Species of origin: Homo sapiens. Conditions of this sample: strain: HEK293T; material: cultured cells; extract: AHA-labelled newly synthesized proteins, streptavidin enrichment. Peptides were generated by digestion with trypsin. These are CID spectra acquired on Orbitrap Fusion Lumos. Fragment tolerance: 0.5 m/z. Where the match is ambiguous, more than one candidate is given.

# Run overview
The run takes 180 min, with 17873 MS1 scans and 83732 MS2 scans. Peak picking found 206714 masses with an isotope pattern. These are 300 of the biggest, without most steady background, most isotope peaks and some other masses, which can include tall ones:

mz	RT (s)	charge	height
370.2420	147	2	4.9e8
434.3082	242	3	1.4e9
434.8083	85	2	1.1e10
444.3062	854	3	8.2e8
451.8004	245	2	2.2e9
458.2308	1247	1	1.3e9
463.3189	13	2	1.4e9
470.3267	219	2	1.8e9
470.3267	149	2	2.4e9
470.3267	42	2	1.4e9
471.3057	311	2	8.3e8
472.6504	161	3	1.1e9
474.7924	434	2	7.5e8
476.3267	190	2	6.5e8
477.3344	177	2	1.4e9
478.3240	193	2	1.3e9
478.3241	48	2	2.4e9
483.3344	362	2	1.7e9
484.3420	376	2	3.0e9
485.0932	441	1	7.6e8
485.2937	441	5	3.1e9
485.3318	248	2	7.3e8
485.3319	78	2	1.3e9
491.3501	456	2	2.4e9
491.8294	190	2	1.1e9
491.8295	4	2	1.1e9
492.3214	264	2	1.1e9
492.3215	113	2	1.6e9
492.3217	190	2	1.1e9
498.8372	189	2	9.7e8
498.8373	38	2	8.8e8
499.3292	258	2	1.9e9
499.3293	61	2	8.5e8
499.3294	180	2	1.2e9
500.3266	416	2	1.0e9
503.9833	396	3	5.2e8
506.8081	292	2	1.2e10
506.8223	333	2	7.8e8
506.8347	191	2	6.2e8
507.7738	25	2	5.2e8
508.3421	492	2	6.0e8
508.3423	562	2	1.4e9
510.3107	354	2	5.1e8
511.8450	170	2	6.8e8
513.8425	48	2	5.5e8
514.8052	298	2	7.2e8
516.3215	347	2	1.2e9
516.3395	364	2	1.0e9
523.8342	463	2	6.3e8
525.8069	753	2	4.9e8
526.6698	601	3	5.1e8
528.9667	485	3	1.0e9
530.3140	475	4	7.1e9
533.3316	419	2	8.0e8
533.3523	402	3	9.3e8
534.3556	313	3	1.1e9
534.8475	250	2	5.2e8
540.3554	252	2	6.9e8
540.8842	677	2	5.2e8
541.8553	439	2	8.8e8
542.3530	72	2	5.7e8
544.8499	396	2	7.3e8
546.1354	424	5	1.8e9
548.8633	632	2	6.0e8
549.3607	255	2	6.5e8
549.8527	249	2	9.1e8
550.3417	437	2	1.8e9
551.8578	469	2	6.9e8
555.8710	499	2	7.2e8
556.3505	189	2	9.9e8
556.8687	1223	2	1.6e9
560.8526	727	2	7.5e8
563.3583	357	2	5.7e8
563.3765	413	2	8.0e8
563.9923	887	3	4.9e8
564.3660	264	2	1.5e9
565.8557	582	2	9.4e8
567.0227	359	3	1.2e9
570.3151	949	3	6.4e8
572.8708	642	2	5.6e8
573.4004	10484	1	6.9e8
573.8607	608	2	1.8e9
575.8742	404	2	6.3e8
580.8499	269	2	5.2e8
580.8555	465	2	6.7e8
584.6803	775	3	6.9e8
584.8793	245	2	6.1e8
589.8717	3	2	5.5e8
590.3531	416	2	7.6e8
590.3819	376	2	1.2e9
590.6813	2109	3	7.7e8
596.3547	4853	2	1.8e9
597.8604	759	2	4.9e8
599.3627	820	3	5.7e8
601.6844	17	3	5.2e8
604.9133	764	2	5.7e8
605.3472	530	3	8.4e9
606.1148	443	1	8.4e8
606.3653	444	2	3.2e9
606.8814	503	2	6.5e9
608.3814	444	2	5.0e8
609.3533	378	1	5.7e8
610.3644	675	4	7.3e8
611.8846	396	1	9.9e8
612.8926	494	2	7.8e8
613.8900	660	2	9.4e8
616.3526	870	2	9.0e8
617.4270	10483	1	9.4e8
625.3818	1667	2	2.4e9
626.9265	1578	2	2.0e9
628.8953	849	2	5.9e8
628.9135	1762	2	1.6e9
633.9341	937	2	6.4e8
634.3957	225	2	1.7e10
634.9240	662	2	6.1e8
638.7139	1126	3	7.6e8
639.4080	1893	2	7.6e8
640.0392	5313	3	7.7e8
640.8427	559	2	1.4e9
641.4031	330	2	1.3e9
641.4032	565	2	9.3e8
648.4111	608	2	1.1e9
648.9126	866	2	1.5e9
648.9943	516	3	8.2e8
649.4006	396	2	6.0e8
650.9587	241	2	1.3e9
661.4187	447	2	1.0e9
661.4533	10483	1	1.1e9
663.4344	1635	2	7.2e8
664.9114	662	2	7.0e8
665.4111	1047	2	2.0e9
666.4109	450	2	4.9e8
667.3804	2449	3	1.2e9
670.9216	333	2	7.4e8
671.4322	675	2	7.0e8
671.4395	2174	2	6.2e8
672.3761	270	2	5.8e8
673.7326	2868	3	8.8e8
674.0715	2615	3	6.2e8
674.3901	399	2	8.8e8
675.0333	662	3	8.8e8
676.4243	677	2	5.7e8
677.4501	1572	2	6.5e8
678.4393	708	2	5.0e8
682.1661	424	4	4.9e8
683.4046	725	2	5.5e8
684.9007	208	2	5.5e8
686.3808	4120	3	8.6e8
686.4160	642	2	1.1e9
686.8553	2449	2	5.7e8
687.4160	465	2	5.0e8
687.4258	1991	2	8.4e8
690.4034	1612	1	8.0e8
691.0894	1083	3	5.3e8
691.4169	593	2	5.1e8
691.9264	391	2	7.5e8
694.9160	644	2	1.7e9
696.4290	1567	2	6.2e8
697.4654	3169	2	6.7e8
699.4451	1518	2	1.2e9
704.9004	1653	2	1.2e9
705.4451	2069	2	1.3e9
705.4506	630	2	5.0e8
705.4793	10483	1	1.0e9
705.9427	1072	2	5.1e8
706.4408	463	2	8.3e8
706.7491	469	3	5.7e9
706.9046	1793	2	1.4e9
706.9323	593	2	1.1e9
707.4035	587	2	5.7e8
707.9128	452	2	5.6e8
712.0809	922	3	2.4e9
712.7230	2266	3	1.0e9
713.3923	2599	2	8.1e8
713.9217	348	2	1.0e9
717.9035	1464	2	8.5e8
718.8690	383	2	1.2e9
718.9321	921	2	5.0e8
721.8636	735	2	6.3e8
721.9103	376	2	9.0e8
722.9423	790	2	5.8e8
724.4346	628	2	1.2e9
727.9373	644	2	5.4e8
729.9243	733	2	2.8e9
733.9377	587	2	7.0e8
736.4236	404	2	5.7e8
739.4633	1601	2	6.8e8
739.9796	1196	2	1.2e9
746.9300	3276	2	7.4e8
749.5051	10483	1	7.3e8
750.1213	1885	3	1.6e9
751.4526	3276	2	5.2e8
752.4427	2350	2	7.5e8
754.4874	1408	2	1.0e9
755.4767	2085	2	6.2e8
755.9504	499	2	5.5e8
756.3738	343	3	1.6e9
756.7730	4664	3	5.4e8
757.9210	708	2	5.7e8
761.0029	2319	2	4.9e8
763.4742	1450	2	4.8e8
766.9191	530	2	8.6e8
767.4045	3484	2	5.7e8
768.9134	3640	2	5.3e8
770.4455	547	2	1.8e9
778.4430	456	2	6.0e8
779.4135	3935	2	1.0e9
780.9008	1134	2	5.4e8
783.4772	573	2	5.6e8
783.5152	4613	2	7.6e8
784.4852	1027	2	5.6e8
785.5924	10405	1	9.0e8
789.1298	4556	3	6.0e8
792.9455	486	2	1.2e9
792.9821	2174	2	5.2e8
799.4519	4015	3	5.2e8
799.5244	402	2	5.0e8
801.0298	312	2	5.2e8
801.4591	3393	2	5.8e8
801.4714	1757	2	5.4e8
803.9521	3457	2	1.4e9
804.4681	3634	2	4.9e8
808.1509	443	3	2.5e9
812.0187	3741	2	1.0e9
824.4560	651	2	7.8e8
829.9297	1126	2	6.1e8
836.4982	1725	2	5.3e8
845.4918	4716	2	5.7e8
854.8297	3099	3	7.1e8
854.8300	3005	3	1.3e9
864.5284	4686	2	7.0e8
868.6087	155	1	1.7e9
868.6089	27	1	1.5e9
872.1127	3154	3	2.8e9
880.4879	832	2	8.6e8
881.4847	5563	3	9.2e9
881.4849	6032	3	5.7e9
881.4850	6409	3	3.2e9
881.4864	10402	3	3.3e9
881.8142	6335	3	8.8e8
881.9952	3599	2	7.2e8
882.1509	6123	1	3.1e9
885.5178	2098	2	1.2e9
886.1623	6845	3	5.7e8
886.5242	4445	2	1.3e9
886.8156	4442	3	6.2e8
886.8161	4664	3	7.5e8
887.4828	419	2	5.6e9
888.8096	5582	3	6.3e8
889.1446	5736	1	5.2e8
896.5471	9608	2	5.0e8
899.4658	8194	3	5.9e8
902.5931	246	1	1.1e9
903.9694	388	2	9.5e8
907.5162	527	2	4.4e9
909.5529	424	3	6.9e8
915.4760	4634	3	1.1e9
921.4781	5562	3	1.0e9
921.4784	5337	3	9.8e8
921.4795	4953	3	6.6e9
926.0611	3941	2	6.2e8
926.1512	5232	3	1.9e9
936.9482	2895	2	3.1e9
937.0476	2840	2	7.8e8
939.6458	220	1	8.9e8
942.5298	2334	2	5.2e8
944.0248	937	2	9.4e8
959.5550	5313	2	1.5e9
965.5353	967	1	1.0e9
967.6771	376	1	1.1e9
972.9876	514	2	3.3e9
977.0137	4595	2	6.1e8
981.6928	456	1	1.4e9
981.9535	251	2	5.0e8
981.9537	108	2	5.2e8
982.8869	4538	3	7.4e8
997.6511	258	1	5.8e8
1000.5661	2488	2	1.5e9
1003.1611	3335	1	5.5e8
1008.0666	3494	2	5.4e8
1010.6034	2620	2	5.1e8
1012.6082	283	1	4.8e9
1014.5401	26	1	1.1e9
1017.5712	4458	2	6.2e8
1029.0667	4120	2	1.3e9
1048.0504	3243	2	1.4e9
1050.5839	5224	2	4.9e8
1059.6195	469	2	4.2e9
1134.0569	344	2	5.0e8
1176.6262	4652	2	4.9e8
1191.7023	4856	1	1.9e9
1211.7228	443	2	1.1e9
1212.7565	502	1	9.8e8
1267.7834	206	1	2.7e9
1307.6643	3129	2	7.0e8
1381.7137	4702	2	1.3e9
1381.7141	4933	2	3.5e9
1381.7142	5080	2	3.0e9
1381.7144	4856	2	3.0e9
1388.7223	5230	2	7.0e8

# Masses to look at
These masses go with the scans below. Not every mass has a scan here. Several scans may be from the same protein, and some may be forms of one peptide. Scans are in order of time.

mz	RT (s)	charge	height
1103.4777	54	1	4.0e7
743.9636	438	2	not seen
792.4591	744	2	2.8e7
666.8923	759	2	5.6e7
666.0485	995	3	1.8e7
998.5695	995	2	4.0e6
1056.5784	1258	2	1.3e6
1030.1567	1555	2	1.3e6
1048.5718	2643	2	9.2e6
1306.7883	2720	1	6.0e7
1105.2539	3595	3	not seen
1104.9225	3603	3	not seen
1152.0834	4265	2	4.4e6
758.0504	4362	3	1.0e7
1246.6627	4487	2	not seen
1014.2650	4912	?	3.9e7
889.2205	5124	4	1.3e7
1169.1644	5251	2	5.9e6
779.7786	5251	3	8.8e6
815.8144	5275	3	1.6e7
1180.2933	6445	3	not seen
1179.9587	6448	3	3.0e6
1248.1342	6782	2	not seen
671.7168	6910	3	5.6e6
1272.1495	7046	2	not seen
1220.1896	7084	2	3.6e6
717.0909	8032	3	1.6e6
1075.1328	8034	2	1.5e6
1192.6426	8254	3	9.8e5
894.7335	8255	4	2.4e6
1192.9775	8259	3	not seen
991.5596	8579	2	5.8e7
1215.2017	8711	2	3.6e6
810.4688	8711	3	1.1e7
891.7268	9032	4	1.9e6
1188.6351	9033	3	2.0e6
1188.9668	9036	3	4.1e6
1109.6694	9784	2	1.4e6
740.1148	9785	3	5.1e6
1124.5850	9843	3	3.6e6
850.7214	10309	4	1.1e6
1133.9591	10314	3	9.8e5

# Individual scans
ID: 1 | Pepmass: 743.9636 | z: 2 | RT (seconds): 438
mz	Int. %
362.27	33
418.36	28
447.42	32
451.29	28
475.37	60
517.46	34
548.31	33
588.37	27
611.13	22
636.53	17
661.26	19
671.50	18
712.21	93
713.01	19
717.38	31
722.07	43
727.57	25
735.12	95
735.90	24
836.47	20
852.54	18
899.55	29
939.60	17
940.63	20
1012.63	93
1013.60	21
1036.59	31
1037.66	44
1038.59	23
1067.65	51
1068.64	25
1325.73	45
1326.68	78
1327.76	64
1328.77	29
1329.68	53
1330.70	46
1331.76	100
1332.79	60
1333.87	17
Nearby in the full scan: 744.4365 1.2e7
Identified fragments: {"b1": 362.27, "a2": 447.42, "y1": 451.29, "b2": 475.37, "y2": 588.37, "b4": 671.50, "y3": 717.38, "precursor-H2O++": 735.12, "b6": 899.55, "y6": 1012.63, "y6 iso1": 1013.60, "b7": 1036.59}
Candidates, best first: {"(+304.21)-GIPVVEHK(+304.21)": "99%"}

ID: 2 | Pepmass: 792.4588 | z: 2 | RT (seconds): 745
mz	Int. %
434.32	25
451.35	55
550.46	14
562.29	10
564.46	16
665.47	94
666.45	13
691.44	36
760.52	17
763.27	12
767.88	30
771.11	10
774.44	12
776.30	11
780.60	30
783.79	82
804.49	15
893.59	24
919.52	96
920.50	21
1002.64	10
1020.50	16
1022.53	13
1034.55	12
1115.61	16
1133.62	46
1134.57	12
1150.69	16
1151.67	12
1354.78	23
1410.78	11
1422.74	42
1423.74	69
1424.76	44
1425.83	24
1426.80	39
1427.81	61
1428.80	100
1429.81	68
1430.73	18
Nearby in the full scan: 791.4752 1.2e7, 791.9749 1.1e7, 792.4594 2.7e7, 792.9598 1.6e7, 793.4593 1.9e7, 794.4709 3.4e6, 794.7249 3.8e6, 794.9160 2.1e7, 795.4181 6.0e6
Identified fragments: {"b1": 434.32, "y1": 451.35, "b2": 562.29, "y2": 564.46, "y3": 665.47, "y3 iso1": 666.45, "b3": 691.44, "y4": 780.60, "precursor-H2O++": 783.79, "b4": 804.49, "y5": 893.59, "b5": 919.52, "b5 iso1": 920.50, "b6": 1020.50, "y6": 1022.53, "b7-H2O": 1115.61, "b7": 1133.62, "b7 iso1": 1134.57, "y7": 1150.69, "y7 iso1": 1151.67}
Candidates, best first: {"(+304.21)-EQELDTLK(+304.21)": "99%"}

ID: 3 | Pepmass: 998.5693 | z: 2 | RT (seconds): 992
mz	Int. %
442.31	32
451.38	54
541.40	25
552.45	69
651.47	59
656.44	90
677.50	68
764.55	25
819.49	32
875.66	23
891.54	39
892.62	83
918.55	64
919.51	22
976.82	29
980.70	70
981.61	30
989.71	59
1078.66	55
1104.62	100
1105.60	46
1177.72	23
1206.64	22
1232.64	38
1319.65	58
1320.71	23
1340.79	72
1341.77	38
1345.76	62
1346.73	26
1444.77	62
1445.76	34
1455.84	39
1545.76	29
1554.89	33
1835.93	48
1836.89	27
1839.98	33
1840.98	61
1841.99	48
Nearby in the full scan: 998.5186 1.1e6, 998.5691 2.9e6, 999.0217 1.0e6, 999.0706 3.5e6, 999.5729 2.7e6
Identified fragments: {"b1": 442.31, "y1": 451.38, "b2": 541.40, "y2": 552.45, "y3": 651.47, "b3": 656.44, "y4": 764.55, "b4": 819.49, "y5-NH3": 875.66, "y5": 892.62, "b5": 918.55, "b5 iso1": 919.51, "precursor-H2O++": 989.71, "y7": 1078.66, "b7": 1104.62, "b7 iso1": 1105.60, "y8": 1177.72, "b8": 1232.64, "y9": 1340.79, "y9 iso1": 1341.77, "b9": 1345.76, "b9 iso1": 1346.73, "b10": 1444.77, "b10 iso1": 1445.76, "y10": 1455.84, "b11": 1545.76, "y11": 1554.89}
Candidates, best first: {"(+304.21)-HVDYVADQIVTK(+304.21)": "99%"}

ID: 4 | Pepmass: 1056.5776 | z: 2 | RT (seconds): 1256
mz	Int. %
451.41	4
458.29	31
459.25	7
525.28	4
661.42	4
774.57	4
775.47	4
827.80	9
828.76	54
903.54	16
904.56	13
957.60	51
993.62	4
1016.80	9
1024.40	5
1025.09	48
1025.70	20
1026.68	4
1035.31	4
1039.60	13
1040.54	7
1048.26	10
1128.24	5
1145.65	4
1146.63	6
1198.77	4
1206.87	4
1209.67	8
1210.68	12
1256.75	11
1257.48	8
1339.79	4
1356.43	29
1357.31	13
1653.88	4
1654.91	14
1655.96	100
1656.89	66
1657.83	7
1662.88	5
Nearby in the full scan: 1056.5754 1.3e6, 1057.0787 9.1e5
Identified fragments: {"y1": 451.41, "b3": 661.42, "b4": 774.57, "b5": 903.54, "y8": 1209.67}
Candidates, best first: {"(+304.21)-EQVLEPM(+15.99)LNGTEK(+304.21)": "90%"}

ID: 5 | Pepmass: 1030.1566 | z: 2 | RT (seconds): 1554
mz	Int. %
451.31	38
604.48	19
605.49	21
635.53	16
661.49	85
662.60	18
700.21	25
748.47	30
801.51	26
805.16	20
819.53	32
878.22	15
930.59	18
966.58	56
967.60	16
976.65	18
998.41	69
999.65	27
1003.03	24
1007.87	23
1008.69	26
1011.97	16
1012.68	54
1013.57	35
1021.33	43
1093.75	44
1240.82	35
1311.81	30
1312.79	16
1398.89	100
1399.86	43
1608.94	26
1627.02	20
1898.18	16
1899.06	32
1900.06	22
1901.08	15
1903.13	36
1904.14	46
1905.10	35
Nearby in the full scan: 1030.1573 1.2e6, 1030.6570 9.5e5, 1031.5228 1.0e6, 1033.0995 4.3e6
Identified fragments: {"y1": 451.31, "b3": 635.53, "y3": 661.49, "y3 iso1": 662.60, "b7++": 700.21, "b4": 748.47, "b5-H2O": 801.51, "b9++ or y9-H2O++": 805.16, "b5": 819.53, "b6": 966.58, "b6 iso1": 967.60, "precursor-H2O++": 1021.33, "y4": 1093.75, "y5": 1240.82, "y6": 1311.81, "y6 iso1": 1312.79, "b7": 1398.89, "b7 iso1": 1399.86, "b9": 1608.94, "y9": 1627.02}
Candidates, best first: {"(+304.21)-QTTLAFK(+304.21)PIK(+304.21)": "99%"}

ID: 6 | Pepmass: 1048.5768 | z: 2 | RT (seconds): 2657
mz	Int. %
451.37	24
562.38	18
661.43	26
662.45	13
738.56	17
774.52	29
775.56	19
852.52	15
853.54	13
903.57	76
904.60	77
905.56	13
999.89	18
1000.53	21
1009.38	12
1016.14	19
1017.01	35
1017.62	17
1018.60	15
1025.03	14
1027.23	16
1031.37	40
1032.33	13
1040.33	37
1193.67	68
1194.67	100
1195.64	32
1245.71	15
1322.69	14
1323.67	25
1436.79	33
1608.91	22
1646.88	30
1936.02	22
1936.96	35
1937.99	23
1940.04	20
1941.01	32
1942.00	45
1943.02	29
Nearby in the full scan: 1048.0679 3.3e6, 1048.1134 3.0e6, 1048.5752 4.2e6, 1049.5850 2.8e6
Relative to scan 4, this peptide measures about 16.00 Da lighter. Recurring here: scan 4's b3, b4, b5 and y1. Shifted by that mass: that scan's y8 to 1193.67.
Identified fragments: {"y1": 451.37, "b2": 562.38, "b3": 661.43, "b3 iso1": 662.45, "y4": 738.56, "b4": 774.52, "y5": 852.52, "b5": 903.57, "b6": 1000.53, "y8": 1193.67, "y9": 1322.69}
Candidates, best first: {"(+304.21)-EQVLEPMLNGTEK(+304.21)": "99%"}

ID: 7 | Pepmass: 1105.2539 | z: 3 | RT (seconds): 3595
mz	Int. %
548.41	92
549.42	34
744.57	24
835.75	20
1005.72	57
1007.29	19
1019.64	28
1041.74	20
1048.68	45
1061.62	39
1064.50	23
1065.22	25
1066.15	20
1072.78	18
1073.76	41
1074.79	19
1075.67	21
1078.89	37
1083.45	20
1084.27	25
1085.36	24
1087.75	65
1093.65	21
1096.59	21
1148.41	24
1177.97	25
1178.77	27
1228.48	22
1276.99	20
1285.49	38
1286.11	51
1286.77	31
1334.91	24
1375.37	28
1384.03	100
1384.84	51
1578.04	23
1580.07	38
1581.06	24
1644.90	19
Identified fragments: {"y2 or b3": 548.41, "y4": 744.57, "b14++": 835.75, "b8": 1019.64, "y7": 1073.76, "y7 iso1": 1074.79, "y18++": 1148.41, "b20++": 1177.97, "b21++": 1228.48, "b22++": 1286.11, "y9-NH3": 1286.77, "y23++ or b24++": 1384.03, "y12": 1644.90}
Candidates, best first: {"(+304.21)-GSVPLSSSPPATHFPDETEITN(+0.98)PVPK(+304.21)": "75%", "anything else": "25%"}

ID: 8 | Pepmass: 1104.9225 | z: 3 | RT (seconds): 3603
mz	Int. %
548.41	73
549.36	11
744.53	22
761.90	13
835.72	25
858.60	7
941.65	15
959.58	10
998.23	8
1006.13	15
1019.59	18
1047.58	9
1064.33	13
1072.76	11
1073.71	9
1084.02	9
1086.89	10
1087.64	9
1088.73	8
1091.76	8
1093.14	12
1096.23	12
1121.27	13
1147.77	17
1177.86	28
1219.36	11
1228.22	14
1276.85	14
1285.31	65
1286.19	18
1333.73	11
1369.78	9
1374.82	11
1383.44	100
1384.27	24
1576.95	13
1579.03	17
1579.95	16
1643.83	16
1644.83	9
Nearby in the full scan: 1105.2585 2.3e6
Identified fragments: {"y2 or b3": 548.41, "y4": 744.53, "b13++": 761.90, "b14++": 835.72, "y5": 858.60, "b16++ or y6-H2O": 941.65, "y6": 959.58, "b17++ or y15-H2O++": 1006.13, "b8": 1019.59, "b18-H2O++": 1047.58, "y7": 1072.76, "y7 iso1": 1073.71, "b19++": 1121.27, "y18++": 1147.77, "b20++": 1177.86, "b21-H2O++": 1219.36, "b21++": 1228.22, "b22++": 1285.31, "b23++": 1333.73, "y23++ or b24++": 1383.44, "y12": 1643.83, "y12 iso1": 1644.83}
Candidates, best first: {"(+304.21)-GSVPLSSSPPATHFPDETEITNPVPK(+304.21)": "90%"}

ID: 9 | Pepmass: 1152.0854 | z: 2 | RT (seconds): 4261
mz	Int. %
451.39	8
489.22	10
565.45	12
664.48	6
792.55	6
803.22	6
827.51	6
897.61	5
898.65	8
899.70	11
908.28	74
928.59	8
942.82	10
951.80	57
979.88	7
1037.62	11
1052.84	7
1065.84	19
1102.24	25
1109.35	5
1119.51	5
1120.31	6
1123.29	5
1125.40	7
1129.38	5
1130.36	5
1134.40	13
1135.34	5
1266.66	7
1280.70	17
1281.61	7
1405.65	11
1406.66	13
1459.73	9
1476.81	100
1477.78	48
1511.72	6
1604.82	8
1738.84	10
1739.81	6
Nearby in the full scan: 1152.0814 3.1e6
Identified fragments: {"y1": 451.39, "b4": 489.22, "y2": 565.45, "y3": 664.48, "y4": 792.55, "y11++": 803.22, "b7": 827.51, "y13++": 908.28, "y14-H2O++": 942.82, "y14++": 951.80, "y6": 1037.62, "y16++": 1065.84, "b10-H2O": 1119.51, "b11": 1266.66, "y8": 1280.70, "y8 iso1": 1281.61, "y10-NH3": 1459.73, "y10": 1476.81, "y10 iso1": 1477.78, "b13": 1511.72, "y11": 1604.82, "b15": 1738.84, "b15 iso1": 1739.81}
Candidates, best first: {"(+42.01)-MEVSPLQPVNENMQVNK(+304.21)": "99%"}

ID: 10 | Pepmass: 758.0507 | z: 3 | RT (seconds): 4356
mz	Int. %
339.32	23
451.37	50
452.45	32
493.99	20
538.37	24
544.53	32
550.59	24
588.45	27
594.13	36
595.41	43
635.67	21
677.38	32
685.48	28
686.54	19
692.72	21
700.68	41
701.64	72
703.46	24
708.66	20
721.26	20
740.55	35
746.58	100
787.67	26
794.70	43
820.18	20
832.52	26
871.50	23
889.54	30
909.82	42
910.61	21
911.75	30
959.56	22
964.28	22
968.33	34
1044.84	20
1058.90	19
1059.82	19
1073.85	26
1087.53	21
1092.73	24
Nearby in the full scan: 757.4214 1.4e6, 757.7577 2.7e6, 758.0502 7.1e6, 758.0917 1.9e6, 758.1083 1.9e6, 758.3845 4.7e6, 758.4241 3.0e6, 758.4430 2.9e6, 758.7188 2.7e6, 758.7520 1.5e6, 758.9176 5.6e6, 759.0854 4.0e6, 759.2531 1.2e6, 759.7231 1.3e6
Identified fragments: {"y1": 451.37, "y2": 538.37, "b8++": 550.59, "b3-H2O": 588.45, "b9++": 594.13, "b15++ or b6": 911.75, "b7": 968.33}
Candidates, best first: {"(+304.21)-STLSSMGMSDAFSQSK(+304.21)": "90%"}

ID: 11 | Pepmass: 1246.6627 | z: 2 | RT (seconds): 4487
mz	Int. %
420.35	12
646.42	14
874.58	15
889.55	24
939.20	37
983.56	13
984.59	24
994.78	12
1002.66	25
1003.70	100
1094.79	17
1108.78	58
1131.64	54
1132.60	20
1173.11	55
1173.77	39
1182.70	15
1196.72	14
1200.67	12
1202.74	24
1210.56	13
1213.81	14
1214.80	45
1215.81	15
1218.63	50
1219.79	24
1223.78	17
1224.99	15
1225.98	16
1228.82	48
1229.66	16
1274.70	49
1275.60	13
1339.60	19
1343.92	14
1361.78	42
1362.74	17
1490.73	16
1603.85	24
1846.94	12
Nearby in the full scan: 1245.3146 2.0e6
Identified fragments: {"b1": 420.35, "b3": 646.42, "b10++": 874.58, "b5": 889.55, "b11++": 939.20, "b6-H2O": 984.59, "b6": 1002.66, "b12++": 1003.70, "b14++": 1108.78, "b7": 1131.64, "b7 iso1": 1132.60, "b15++": 1173.11, "b8-H2O": 1200.67, "b8": 1218.63, "b8 iso1": 1219.79, "y8": 1274.70, "y8 iso1": 1275.60, "y9": 1361.78, "y9 iso1": 1362.74, "y10": 1490.73, "y11": 1603.85, "y13": 1846.94}
Candidates, best first: {"(+304.21)-DLLNELESPK(+304.21)EEPIEE": "99%"}

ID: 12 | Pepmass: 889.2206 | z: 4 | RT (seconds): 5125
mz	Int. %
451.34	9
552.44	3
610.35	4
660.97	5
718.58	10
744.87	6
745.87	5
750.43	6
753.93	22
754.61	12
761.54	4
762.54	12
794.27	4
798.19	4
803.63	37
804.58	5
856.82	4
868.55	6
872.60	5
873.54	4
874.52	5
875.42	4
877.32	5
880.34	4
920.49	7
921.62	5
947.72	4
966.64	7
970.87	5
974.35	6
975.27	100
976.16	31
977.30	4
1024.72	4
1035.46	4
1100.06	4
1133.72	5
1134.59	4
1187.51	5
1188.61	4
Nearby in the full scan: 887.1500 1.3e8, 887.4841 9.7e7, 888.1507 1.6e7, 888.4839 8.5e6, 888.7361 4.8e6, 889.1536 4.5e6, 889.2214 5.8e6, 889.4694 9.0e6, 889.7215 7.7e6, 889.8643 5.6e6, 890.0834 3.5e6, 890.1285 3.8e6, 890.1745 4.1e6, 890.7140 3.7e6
Identified fragments: {"y1": 451.34, "y2": 552.44, "b11++": 718.58, "b4": 750.43, "b12++": 753.93, "y4": 762.54, "b13++": 803.63, "y5-H2O": 872.60, "b6": 920.49, "b6 iso1": 921.62, "y6": 947.72, "y15++": 975.27, "y16++": 1024.72, "b19++": 1100.06}
Candidates, best first: {"(+304.21)-M(+15.99)GQLGLGNQTDAVPSPAQIMYNGQPITK(+304.21)": "90%"}

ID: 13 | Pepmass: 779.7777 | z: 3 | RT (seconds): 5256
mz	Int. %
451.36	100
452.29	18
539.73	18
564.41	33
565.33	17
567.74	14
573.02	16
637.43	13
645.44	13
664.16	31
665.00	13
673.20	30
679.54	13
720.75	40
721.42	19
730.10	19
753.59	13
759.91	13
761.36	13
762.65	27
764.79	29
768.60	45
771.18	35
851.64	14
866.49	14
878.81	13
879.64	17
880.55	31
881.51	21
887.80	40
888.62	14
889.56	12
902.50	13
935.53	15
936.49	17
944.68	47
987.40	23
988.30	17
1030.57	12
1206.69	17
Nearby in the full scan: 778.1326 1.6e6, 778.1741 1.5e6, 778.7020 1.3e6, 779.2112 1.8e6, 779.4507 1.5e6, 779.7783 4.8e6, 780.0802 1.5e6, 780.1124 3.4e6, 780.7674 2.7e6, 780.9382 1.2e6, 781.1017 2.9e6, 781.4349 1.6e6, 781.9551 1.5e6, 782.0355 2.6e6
Identified fragments: {"y1": 451.36, "y1 iso1": 452.29, "y2": 564.41, "b3": 645.44, "b9-H2O++": 664.16, "b9++": 673.20, "y3": 679.54, "b10-H2O++": 720.75, "y5": 880.55, "y5 iso1": 881.51, "b13++": 887.80, "b5": 902.50, "b6": 1030.57}
Candidates, best first: {"(+304.21)-NLLQEQLNSLSNDIK(+304.21)": "99%"}

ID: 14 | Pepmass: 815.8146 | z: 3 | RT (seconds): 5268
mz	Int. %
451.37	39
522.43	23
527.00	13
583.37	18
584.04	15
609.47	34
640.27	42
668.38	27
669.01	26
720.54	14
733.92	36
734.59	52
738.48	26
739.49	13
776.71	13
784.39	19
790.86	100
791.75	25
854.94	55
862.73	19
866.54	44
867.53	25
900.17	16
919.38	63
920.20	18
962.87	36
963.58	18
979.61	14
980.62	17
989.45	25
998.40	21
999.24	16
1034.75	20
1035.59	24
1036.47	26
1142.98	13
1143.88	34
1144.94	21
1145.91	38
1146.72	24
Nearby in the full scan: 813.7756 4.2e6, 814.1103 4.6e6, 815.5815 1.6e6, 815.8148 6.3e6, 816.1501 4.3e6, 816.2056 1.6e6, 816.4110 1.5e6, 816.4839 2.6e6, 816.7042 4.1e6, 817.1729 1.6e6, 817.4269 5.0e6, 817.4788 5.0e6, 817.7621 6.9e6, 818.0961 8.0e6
Identified fragments: {"y1": 451.37, "y2": 522.43, "b3++": 527.00, "b4++": 583.37, "y3": 609.47, "b6++": 668.38, "y4-H2O": 720.54, "b7++": 733.92, "y4": 738.48, "y4 iso1": 739.49, "b8++ or y12++": 790.86, "y13++ or b10++": 854.94, "y6": 866.54, "y6 iso1": 867.53, "b11++": 919.38, "b12++": 962.87, "y7": 979.61, "b13++": 998.40, "b3-H2O": 1034.75, "b3-NH3": 1035.59}
Candidates, best first: {"(+304.21)-K(+304.21)EWLLGMLGAESAK(+304.21)": "99%"}

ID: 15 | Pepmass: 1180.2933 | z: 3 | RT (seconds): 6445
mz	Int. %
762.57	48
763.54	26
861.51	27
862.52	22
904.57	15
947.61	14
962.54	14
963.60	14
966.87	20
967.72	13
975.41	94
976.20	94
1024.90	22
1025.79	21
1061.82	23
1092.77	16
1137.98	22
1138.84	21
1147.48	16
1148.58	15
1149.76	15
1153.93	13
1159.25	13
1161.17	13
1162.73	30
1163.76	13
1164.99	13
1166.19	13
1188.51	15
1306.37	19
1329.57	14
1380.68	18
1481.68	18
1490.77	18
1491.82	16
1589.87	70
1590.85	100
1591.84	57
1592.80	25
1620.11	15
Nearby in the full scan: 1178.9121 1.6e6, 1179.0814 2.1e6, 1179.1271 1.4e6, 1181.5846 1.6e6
Identified fragments: {"y4": 762.57, "y4 iso1": 763.54, "b6": 904.57, "y6": 947.61, "b17-H2O++": 962.54, "y15++": 975.41, "y16++": 1024.90, "y7": 1061.82, "y19-H2O++": 1159.25, "b12": 1490.77, "b12 iso1": 1491.82, "b13": 1589.87}
Candidates, best first: {"(+304.21)-MGQLGLGNQTDAVPSPAQIMYNGQPITK(+304.21) isolated at M+1": "35%", "(+304.21)-MGQLGLGNQTDAVPSPAQ(+0.98)IMYNGQPITK(+304.21)": "10%", "(+304.21)-MGQLGLGNQTDAVPSPAQIMYN(+0.98)GQPITK(+304.21)": "5%", "anything else": "50%"}

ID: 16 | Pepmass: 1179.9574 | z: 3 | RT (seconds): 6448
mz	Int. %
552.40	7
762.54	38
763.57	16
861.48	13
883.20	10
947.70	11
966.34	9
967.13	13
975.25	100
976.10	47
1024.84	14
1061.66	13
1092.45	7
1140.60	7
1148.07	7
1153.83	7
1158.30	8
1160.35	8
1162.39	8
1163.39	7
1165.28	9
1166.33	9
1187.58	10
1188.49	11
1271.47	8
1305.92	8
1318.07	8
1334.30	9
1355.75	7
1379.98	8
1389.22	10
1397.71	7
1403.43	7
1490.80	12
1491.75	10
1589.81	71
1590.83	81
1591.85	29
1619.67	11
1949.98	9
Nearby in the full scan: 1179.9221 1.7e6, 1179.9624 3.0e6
Compared with scan 12, the neutral mass is about 16.00 Da lighter. Recurring here: that scan's y2, y4, y6, y15++ and y16++. Shifted by that mass, divided by the ion's charge: scan 12's b19++ to 1092.45.
Identified fragments: {"y2": 552.40, "y4": 762.54, "y4 iso1": 763.57, "y13++": 883.20, "y6": 947.70, "y15++": 975.25, "y16++": 1024.84, "y7": 1061.66, "b19++": 1092.45, "y22++": 1318.07, "y9": 1355.75, "b24-H2O++": 1379.98, "b12": 1490.80, "b12 iso1": 1491.75, "b13": 1589.81, "b13 iso1": 1590.83}
Candidates, best first: {"(+304.21)-MGQLGLGNQTDAVPSPAQIMYNGQPITK(+304.21)": "90%"}

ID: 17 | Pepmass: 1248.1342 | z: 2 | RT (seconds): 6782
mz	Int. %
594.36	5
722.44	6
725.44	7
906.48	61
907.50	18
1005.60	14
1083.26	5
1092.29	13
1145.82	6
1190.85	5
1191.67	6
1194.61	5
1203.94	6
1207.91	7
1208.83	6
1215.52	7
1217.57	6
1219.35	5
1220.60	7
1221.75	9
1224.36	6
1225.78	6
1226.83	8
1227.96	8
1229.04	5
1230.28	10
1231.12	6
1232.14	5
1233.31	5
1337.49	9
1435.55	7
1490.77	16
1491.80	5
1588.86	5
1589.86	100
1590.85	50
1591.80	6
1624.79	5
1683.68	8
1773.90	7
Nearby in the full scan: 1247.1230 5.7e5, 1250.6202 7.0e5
Identified fragments: {"y6": 722.44, "y8": 906.48, "y8 iso1": 907.50, "y9": 1005.60, "y11": 1191.67, "b12": 1490.77, "b12 iso1": 1491.80, "b13": 1589.86, "b13 iso1": 1590.85, "b15": 1773.90}
Candidates, best first: {"(+304.21)-MGQLGLGNQTDAVPSPAQIMY": "90%"}

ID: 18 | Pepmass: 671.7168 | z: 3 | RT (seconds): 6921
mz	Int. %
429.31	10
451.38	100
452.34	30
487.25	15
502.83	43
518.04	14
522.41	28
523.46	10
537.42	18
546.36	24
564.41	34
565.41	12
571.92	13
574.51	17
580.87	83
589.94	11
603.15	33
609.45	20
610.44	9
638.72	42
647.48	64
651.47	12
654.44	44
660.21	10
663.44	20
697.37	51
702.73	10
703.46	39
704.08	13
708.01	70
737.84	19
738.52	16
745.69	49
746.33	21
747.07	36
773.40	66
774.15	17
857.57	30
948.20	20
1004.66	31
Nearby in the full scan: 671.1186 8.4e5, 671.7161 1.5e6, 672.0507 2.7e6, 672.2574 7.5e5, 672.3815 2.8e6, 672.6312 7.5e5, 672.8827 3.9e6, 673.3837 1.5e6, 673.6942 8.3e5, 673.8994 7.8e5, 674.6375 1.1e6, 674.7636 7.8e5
Compared with scan 14, the neutral mass is about 432.29 Da lighter. Recurring here: scan 14's y1, y2, y3 and y4. Shifted by that mass, divided by the ion's charge: scan 14's b7++ to 518.04 (b6++ here), b12++ to 746.33 (b11++ here).
Identified fragments: {"y1": 451.38, "y1 iso1": 452.34, "b6++": 518.04, "y2": 522.41, "y2 iso1": 523.46, "b7++": 574.51, "b8++": 603.15, "y3": 609.45, "y3 iso1": 610.44, "b9++": 638.72, "y11++": 697.37, "y4": 738.52, "b11++": 746.33}
Candidates, best first: {"(+304.21)-EWLLGMLGAESAK(+304.21)": "90%"}

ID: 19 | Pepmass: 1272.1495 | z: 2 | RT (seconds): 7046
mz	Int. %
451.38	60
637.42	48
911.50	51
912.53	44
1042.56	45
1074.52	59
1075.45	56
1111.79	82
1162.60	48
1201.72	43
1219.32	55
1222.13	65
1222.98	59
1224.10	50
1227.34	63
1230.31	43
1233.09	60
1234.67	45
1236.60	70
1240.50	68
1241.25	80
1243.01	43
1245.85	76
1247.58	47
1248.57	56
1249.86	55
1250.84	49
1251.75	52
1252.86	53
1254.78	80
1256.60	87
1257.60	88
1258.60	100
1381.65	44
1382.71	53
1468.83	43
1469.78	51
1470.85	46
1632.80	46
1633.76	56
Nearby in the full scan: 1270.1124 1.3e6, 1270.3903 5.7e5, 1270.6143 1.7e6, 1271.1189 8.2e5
Identified fragments: {"y1": 451.38, "y2": 637.42, "b5": 911.50, "y5": 1042.56, "b6": 1074.52, "y8": 1381.65, "y9": 1468.83}
Candidates, best first: {"(+304.21)-QEMAFYSLPEFEEWK(+304.21) isolated at M+1": "80%", "anything else": "20%"}

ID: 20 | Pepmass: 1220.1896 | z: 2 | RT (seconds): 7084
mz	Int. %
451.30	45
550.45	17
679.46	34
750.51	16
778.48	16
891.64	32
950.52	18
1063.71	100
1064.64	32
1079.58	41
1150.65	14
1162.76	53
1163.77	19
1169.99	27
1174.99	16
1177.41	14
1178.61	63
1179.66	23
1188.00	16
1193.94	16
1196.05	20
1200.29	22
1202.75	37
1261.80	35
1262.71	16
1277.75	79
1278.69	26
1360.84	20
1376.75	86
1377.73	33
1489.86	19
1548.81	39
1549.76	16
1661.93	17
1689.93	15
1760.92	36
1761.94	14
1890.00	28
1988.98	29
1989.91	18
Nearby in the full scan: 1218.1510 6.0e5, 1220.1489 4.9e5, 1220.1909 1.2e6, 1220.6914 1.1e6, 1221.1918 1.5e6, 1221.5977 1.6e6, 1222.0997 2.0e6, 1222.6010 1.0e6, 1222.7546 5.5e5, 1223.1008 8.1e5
Identified fragments: {"y1": 451.30, "y2": 550.45, "y3": 679.46, "b4": 750.51, "y4": 778.48, "y5": 891.64, "b6": 950.52, "y7": 1063.71, "y7 iso1": 1064.64, "b7": 1079.58, "a8": 1150.65, "y8": 1162.76, "y8 iso1": 1163.77, "b8": 1178.61, "b8 iso1": 1179.66, "y9": 1261.80, "y9 iso1": 1262.71, "b9": 1277.75, "b9 iso1": 1278.69, "y10": 1360.84, "b10": 1376.75, "b10 iso1": 1377.73, "y11": 1489.86, "b12": 1548.81, "b12 iso1": 1549.76, "b13": 1661.93, "y13": 1689.93, "b14": 1760.92, "b14 iso1": 1761.94, "b15": 1890.00, "b16": 1988.98, "b16 iso1": 1989.91}
Candidates, best first: {"(+304.21)-MSINAEEVVVGDLVEVK(+304.21)": "99%"}

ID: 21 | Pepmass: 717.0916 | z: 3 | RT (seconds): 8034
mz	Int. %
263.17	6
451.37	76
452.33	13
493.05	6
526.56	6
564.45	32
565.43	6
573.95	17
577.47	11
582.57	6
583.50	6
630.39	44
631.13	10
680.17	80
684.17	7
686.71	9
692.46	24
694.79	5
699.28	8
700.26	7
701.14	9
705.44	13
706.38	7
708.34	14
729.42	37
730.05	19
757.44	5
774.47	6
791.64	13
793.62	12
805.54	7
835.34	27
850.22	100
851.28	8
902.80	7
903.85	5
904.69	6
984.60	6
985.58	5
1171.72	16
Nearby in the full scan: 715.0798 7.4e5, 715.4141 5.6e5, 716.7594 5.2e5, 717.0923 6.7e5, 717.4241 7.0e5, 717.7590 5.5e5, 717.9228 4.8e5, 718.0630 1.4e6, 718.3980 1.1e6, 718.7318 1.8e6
Identified fragments: {"y1": 451.37, "y2": 564.45, "y2 iso1": 565.43, "b7++": 573.95, "b8++": 630.39, "b9++": 680.17, "y3": 692.46, "b10++": 729.42, "b4": 757.44, "y4-NH3": 774.47, "y4": 791.64, "b11++": 793.62, "b12++": 850.22}
Candidates, best first: {"(+304.21)-FASFPEYLVVQIK(+304.21)": "99%"}

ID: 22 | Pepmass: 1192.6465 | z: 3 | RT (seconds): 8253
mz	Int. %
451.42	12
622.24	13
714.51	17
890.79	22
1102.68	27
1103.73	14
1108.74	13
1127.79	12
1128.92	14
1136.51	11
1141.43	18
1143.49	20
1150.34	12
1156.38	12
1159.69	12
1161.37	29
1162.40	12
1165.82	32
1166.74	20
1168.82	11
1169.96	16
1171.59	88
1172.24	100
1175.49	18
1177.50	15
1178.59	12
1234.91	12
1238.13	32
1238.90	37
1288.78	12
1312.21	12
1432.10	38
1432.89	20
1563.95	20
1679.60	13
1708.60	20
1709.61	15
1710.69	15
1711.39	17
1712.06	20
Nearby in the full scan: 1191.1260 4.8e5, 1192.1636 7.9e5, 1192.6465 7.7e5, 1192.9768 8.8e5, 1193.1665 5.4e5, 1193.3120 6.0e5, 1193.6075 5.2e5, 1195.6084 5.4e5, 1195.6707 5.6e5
Identified fragments: {"y1": 451.42, "b3": 714.51, "b7": 1108.74, "y4": 1127.79, "y15++": 1161.37, "y16++": 1234.91, "y20++": 1432.10}
Candidates, best first: {"(+304.21)-M(+15.99)YVPALIFGQLLTSSNYDDDEK(+304.21)K(+304.21)": "90%"}

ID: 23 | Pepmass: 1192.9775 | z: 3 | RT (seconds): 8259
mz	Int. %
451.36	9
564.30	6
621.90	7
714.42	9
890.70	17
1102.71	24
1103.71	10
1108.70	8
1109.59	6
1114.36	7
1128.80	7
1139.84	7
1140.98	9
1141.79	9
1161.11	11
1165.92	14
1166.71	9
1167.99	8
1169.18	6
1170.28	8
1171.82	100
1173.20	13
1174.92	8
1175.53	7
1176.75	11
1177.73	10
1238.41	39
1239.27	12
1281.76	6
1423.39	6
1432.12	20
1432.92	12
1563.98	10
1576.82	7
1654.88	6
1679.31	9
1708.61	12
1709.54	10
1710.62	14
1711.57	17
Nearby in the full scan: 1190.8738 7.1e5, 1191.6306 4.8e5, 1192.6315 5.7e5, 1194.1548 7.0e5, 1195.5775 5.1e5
Identified fragments: {"y1": 451.36, "y4++": 564.30, "y5++": 621.90, "b3": 714.42, "b7": 1108.70, "b7 iso1": 1109.59, "y15++": 1161.11, "b18++": 1167.99, "y20++": 1432.12}
Candidates, best first: {"(+304.21)-M(+15.99)YVPALIFGQLLTSSNYDDDEK(+304.21)K(+304.21) isolated at M+1": "70%", "anything else": "30%"}

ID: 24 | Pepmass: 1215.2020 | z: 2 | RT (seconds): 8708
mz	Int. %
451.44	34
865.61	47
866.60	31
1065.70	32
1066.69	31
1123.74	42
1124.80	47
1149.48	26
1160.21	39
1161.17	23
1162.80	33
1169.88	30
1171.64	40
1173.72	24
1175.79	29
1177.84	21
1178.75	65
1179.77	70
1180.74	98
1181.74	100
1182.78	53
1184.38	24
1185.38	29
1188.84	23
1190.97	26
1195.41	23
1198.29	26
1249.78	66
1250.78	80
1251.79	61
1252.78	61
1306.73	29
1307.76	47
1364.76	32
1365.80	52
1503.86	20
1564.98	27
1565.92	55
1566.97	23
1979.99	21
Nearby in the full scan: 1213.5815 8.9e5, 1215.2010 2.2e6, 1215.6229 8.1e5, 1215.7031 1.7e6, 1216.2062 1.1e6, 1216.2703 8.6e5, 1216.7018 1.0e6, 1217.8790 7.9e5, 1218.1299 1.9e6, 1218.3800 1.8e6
Identified fragments: {"y1": 451.44, "b5": 865.61, "b5 iso1": 866.60, "b7": 1065.70, "y7": 1123.74, "b8": 1178.75, "y8": 1180.74, "b9": 1249.78, "y9": 1251.79, "b10": 1306.73, "y10": 1364.76, "y12": 1564.98}
Candidates, best first: {"(+304.21)-VQAFDSLLAGPVAEYLK(+304.21)": "90%"}

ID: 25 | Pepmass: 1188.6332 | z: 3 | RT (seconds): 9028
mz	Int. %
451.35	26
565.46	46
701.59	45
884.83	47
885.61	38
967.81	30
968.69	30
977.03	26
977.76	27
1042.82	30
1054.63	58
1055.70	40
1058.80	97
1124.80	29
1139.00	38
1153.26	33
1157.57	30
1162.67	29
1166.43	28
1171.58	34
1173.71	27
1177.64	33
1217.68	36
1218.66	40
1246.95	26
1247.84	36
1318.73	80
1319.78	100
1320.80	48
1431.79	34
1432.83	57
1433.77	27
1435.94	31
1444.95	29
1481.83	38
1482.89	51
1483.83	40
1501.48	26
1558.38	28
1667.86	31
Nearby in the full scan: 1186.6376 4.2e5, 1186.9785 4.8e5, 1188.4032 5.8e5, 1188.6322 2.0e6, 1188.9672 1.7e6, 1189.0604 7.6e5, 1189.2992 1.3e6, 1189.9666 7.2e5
Identified fragments: {"y1": 451.35, "y2": 565.46, "b4": 701.59, "b13++": 884.83, "y6": 1054.63, "y6 iso1": 1055.70, "y7": 1217.68, "b19-H2O++": 1246.95, "y8": 1318.73, "y9": 1431.79, "b10": 1481.83}
Candidates, best first: {"(+304.21)-LLGLPEDYLYGQTTTYLTYNDFINK(+304.21)": "90%"}

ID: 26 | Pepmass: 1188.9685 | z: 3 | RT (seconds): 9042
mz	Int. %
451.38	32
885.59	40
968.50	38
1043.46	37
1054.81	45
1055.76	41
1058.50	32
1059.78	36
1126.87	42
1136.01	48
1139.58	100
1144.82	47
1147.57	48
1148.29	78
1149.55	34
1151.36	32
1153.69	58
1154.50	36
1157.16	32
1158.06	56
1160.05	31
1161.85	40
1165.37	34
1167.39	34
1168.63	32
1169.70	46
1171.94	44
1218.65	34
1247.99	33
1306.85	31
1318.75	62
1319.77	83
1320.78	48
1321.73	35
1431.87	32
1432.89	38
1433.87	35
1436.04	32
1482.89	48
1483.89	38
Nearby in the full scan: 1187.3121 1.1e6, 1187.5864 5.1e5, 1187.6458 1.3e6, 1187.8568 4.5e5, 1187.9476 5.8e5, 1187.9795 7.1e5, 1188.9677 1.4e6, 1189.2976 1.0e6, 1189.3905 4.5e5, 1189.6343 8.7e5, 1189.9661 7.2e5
Identified fragments: {"y1": 451.38, "b18-H2O++": 1165.37, "y7": 1218.65, "b9": 1318.75, "y8": 1319.77, "y8 iso1": 1320.78, "y9 or y21++": 1432.89}
Candidates, best first: {"(+304.21)-LLGLPEDYLYGQTTTYLTYNDFIN(+0.98)K(+304.21)": "35%", "(+304.21)-LLGLPEDYLYGQTTTYLTYN(+0.98)DFINK(+304.21)": "30%", "(+304.21)-LLGLPEDYLYGQTTTYLTYNDFINK(+304.21) isolated at M+1": "10%", "anything else": "25%"}

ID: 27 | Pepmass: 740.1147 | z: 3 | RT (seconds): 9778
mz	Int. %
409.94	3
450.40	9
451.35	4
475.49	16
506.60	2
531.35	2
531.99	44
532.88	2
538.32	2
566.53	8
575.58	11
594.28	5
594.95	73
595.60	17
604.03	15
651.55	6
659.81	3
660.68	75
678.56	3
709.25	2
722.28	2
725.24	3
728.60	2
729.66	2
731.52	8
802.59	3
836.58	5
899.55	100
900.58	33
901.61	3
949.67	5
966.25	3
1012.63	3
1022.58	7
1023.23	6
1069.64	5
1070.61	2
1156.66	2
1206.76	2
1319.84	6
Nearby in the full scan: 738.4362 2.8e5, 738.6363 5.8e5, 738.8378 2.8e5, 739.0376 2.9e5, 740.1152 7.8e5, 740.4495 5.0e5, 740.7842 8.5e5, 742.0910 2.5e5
Identified fragments: {"y8++": 450.40, "b6++": 475.49, "b7++": 531.99, "b8++": 575.58, "b9-H2O++": 594.95, "b9++": 604.03, "b10-H2O++": 651.55, "b10++": 660.68, "b3": 678.56, "y6": 731.52, "y7": 802.59, "b5": 836.58, "y8": 899.55, "y8 iso1": 900.58, "b6": 949.67, "b16++": 966.25, "y9": 1012.63, "b17++": 1022.58, "y10": 1069.64, "y10 iso1": 1070.61, "y11": 1156.66, "b9": 1206.76, "b10": 1319.84}
Candidates, best first: {"(+304.21)-FLLTGLLSGLPAPQFAIR": "99%"}

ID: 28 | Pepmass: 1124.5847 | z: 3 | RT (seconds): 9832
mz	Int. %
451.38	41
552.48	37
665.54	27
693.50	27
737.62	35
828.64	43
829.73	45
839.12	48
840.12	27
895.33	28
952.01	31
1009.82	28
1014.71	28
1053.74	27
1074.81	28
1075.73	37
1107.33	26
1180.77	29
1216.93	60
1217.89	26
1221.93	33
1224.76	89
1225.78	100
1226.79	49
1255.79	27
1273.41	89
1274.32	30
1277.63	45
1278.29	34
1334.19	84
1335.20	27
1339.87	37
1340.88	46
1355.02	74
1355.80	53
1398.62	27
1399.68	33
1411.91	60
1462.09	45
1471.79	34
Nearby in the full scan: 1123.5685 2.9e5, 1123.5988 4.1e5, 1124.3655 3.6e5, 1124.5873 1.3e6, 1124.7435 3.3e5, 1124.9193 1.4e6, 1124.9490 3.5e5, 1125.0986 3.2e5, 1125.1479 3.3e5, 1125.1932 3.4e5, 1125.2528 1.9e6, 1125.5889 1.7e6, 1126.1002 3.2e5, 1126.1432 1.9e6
Identified fragments: {"y1": 451.38, "y2": 552.48, "y3": 665.54, "b4": 693.50, "y4": 828.64, "b14++": 895.33, "y5": 1014.71, "b8": 1053.74, "b17++": 1074.81, "y7": 1224.76, "y8": 1355.80, "b11": 1398.62}
Candidates, best first: {"(+304.21)-SDSVTDSGPTFNYLLDMPLWYLTK(+304.21)": "90%"}

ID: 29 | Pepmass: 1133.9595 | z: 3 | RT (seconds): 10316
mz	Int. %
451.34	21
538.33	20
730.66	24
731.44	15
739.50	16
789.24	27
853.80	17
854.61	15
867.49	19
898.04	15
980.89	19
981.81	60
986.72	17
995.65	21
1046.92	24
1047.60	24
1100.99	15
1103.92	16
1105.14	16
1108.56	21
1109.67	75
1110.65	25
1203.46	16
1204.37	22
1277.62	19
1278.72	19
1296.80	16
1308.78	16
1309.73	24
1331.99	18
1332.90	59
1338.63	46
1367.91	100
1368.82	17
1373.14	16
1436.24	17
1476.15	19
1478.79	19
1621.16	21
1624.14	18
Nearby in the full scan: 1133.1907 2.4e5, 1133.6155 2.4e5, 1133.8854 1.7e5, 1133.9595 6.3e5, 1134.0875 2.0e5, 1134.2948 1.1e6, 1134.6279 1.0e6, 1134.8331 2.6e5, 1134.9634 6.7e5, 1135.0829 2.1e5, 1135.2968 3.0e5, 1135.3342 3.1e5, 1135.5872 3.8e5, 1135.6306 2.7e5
Identified fragments: {"y1": 451.34, "y2": 538.33, "b11++": 739.50, "b13++": 853.80, "y5": 867.49, "y6": 995.65, "b17++": 1046.92, "y7": 1108.56, "y18-H2O++": 1109.67, "b20++": 1203.46, "b9": 1277.62, "b9 iso1": 1278.72, "y9": 1308.78, "b22++": 1331.99}
Candidates, best first: {"(+304.21)-QTVVSDTELSIVESSVISLLQEAESK(+304.21)": "90%"}

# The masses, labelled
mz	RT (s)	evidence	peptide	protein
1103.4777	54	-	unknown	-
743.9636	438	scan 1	(+304.21)-GIPVVEHK(+304.21)	TOP2A (or a close relative)
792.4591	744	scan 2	(+304.21)-EQELDTLK(+304.21)	TOP2A
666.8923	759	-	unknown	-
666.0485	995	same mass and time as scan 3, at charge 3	(+304.21)-HVDYVADQIVTK(+304.21)	TOP2A
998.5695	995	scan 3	(+304.21)-HVDYVADQIVTK(+304.21)	TOP2A
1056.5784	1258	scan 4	(+304.21)-EQVLEPM(+15.99)LNGTEK(+304.21)	TOP2A
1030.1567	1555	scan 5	(+304.21)-QTTLAFK(+304.21)PIK(+304.21)	TOP2A
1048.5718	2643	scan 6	(+304.21)-EQVLEPMLNGTEK(+304.21)	TOP2A
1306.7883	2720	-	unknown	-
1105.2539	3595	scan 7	(+304.21)-GSVPLSSSPPATHFPDETEITN(+0.98)PVPK(+304.21) (uncertain)	TOP2A, if the peptide is right
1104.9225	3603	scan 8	(+304.21)-GSVPLSSSPPATHFPDETEITNPVPK(+304.21)	TOP2A
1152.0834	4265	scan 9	(+42.01)-MEVSPLQPVNENMQVNK(+304.21)	TOP2A
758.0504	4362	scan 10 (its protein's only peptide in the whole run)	(+304.21)-STLSSMGMSDAFSQSK(+304.21)	SERPINB10 (rests on one peptide)
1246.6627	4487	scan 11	(+304.21)-DLLNELESPK(+304.21)EEPIEE	WDR11
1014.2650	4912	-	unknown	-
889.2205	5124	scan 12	(+304.21)-M(+15.99)GQLGLGNQTDAVPSPAQIMYNGQPITK(+304.21)	RCC2
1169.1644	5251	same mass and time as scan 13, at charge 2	(+304.21)-NLLQEQLNSLSNDIK(+304.21)	WDR11
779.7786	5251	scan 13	(+304.21)-NLLQEQLNSLSNDIK(+304.21)	WDR11
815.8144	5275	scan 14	(+304.21)-K(+304.21)EWLLGMLGAESAK(+304.21)	TOP2A
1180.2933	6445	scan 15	(+304.21)-MGQLGLGNQTDAVPSPAQIMYNGQPITK(+304.21) isolated at M+1 (only a guess)	RCC2, if the peptide is right
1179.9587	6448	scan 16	(+304.21)-MGQLGLGNQTDAVPSPAQIMYNGQPITK(+304.21)	RCC2
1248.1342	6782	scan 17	(+304.21)-MGQLGLGNQTDAVPSPAQIMY	RCC2
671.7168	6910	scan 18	(+304.21)-EWLLGMLGAESAK(+304.21)	TOP2A
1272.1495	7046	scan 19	(+304.21)-QEMAFYSLPEFEEWK(+304.21) isolated at M+1 (uncertain)	TOP2A, if the peptide is right
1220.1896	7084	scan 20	(+304.21)-MSINAEEVVVGDLVEVK(+304.21)	ATP1A1
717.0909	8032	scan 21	(+304.21)-FASFPEYLVVQIK(+304.21)	USP13
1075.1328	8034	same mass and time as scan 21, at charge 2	(+304.21)-FASFPEYLVVQIK(+304.21)	USP13
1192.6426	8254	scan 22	(+304.21)-M(+15.99)YVPALIFGQLLTSSNYDDDEK(+304.21)K(+304.21)	TOP2A
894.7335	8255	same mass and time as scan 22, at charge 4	(+304.21)-M(+15.99)YVPALIFGQLLTSSNYDDDEK(+304.21)K(+304.21)	TOP2A
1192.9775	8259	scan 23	(+304.21)-M(+15.99)YVPALIFGQLLTSSNYDDDEK(+304.21)K(+304.21) isolated at M+1 (uncertain)	TOP2A, if the peptide is right
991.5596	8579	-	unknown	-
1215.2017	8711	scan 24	(+304.21)-VQAFDSLLAGPVAEYLK(+304.21)	CAP1
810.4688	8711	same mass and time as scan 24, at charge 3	(+304.21)-VQAFDSLLAGPVAEYLK(+304.21)	CAP1
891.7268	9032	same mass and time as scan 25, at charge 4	(+304.21)-LLGLPEDYLYGQTTTYLTYNDFINK(+304.21)	TOP2A
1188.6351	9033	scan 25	(+304.21)-LLGLPEDYLYGQTTTYLTYNDFINK(+304.21)	TOP2A
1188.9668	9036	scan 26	(+304.21)-LLGLPEDYLYGQTTTYLTYNDFIN(+0.98)K(+304.21) (only a guess)	TOP2A, if the peptide is right
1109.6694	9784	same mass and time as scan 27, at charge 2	(+304.21)-FLLTGLLSGLPAPQFAIR	WDR11
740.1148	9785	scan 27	(+304.21)-FLLTGLLSGLPAPQFAIR	WDR11
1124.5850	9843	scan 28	(+304.21)-SDSVTDSGPTFNYLLDMPLWYLTK(+304.21)	TOP2A
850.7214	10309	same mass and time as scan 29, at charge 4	(+304.21)-QTVVSDTELSIVESSVISLLQEAESK(+304.21)	WDR11
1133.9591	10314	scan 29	(+304.21)-QTVVSDTELSIVESSVISLLQEAESK(+304.21)	WDR11

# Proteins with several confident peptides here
- Scans 1, 2, 3, 4, 5, 6, 8, 9, 14, 18, 22, 25 and 28: 12 peptides of DNA topoisomerase 2-alpha (TOP2A, P11388). These scans cover residues 1-17, 124-131, 135-157, 325-336, 677-701, 937-949, 1034-1047, 1115-1138, 1152-1159, 1277-1286 and 1386-1411 of its 1531 residues. 1 of the peptides could also come from a close relative. Scans 7, 19, 23 and 26 may belong here too.
- Scans 11, 13, 27 and 29: 4 peptides of WD repeat-containing protein 11 (WDR11, Q9BZH6). These scans cover residues 454-471, 641-666, 885-899 and 1209-1224 of its 1224 residues.
- Scans 12, 16 and 17: 2 peptides of Protein RCC2 (RCC2, Q9P258). These scans cover residues 231-258 of its 522 residues. Scan 15 may belong here too.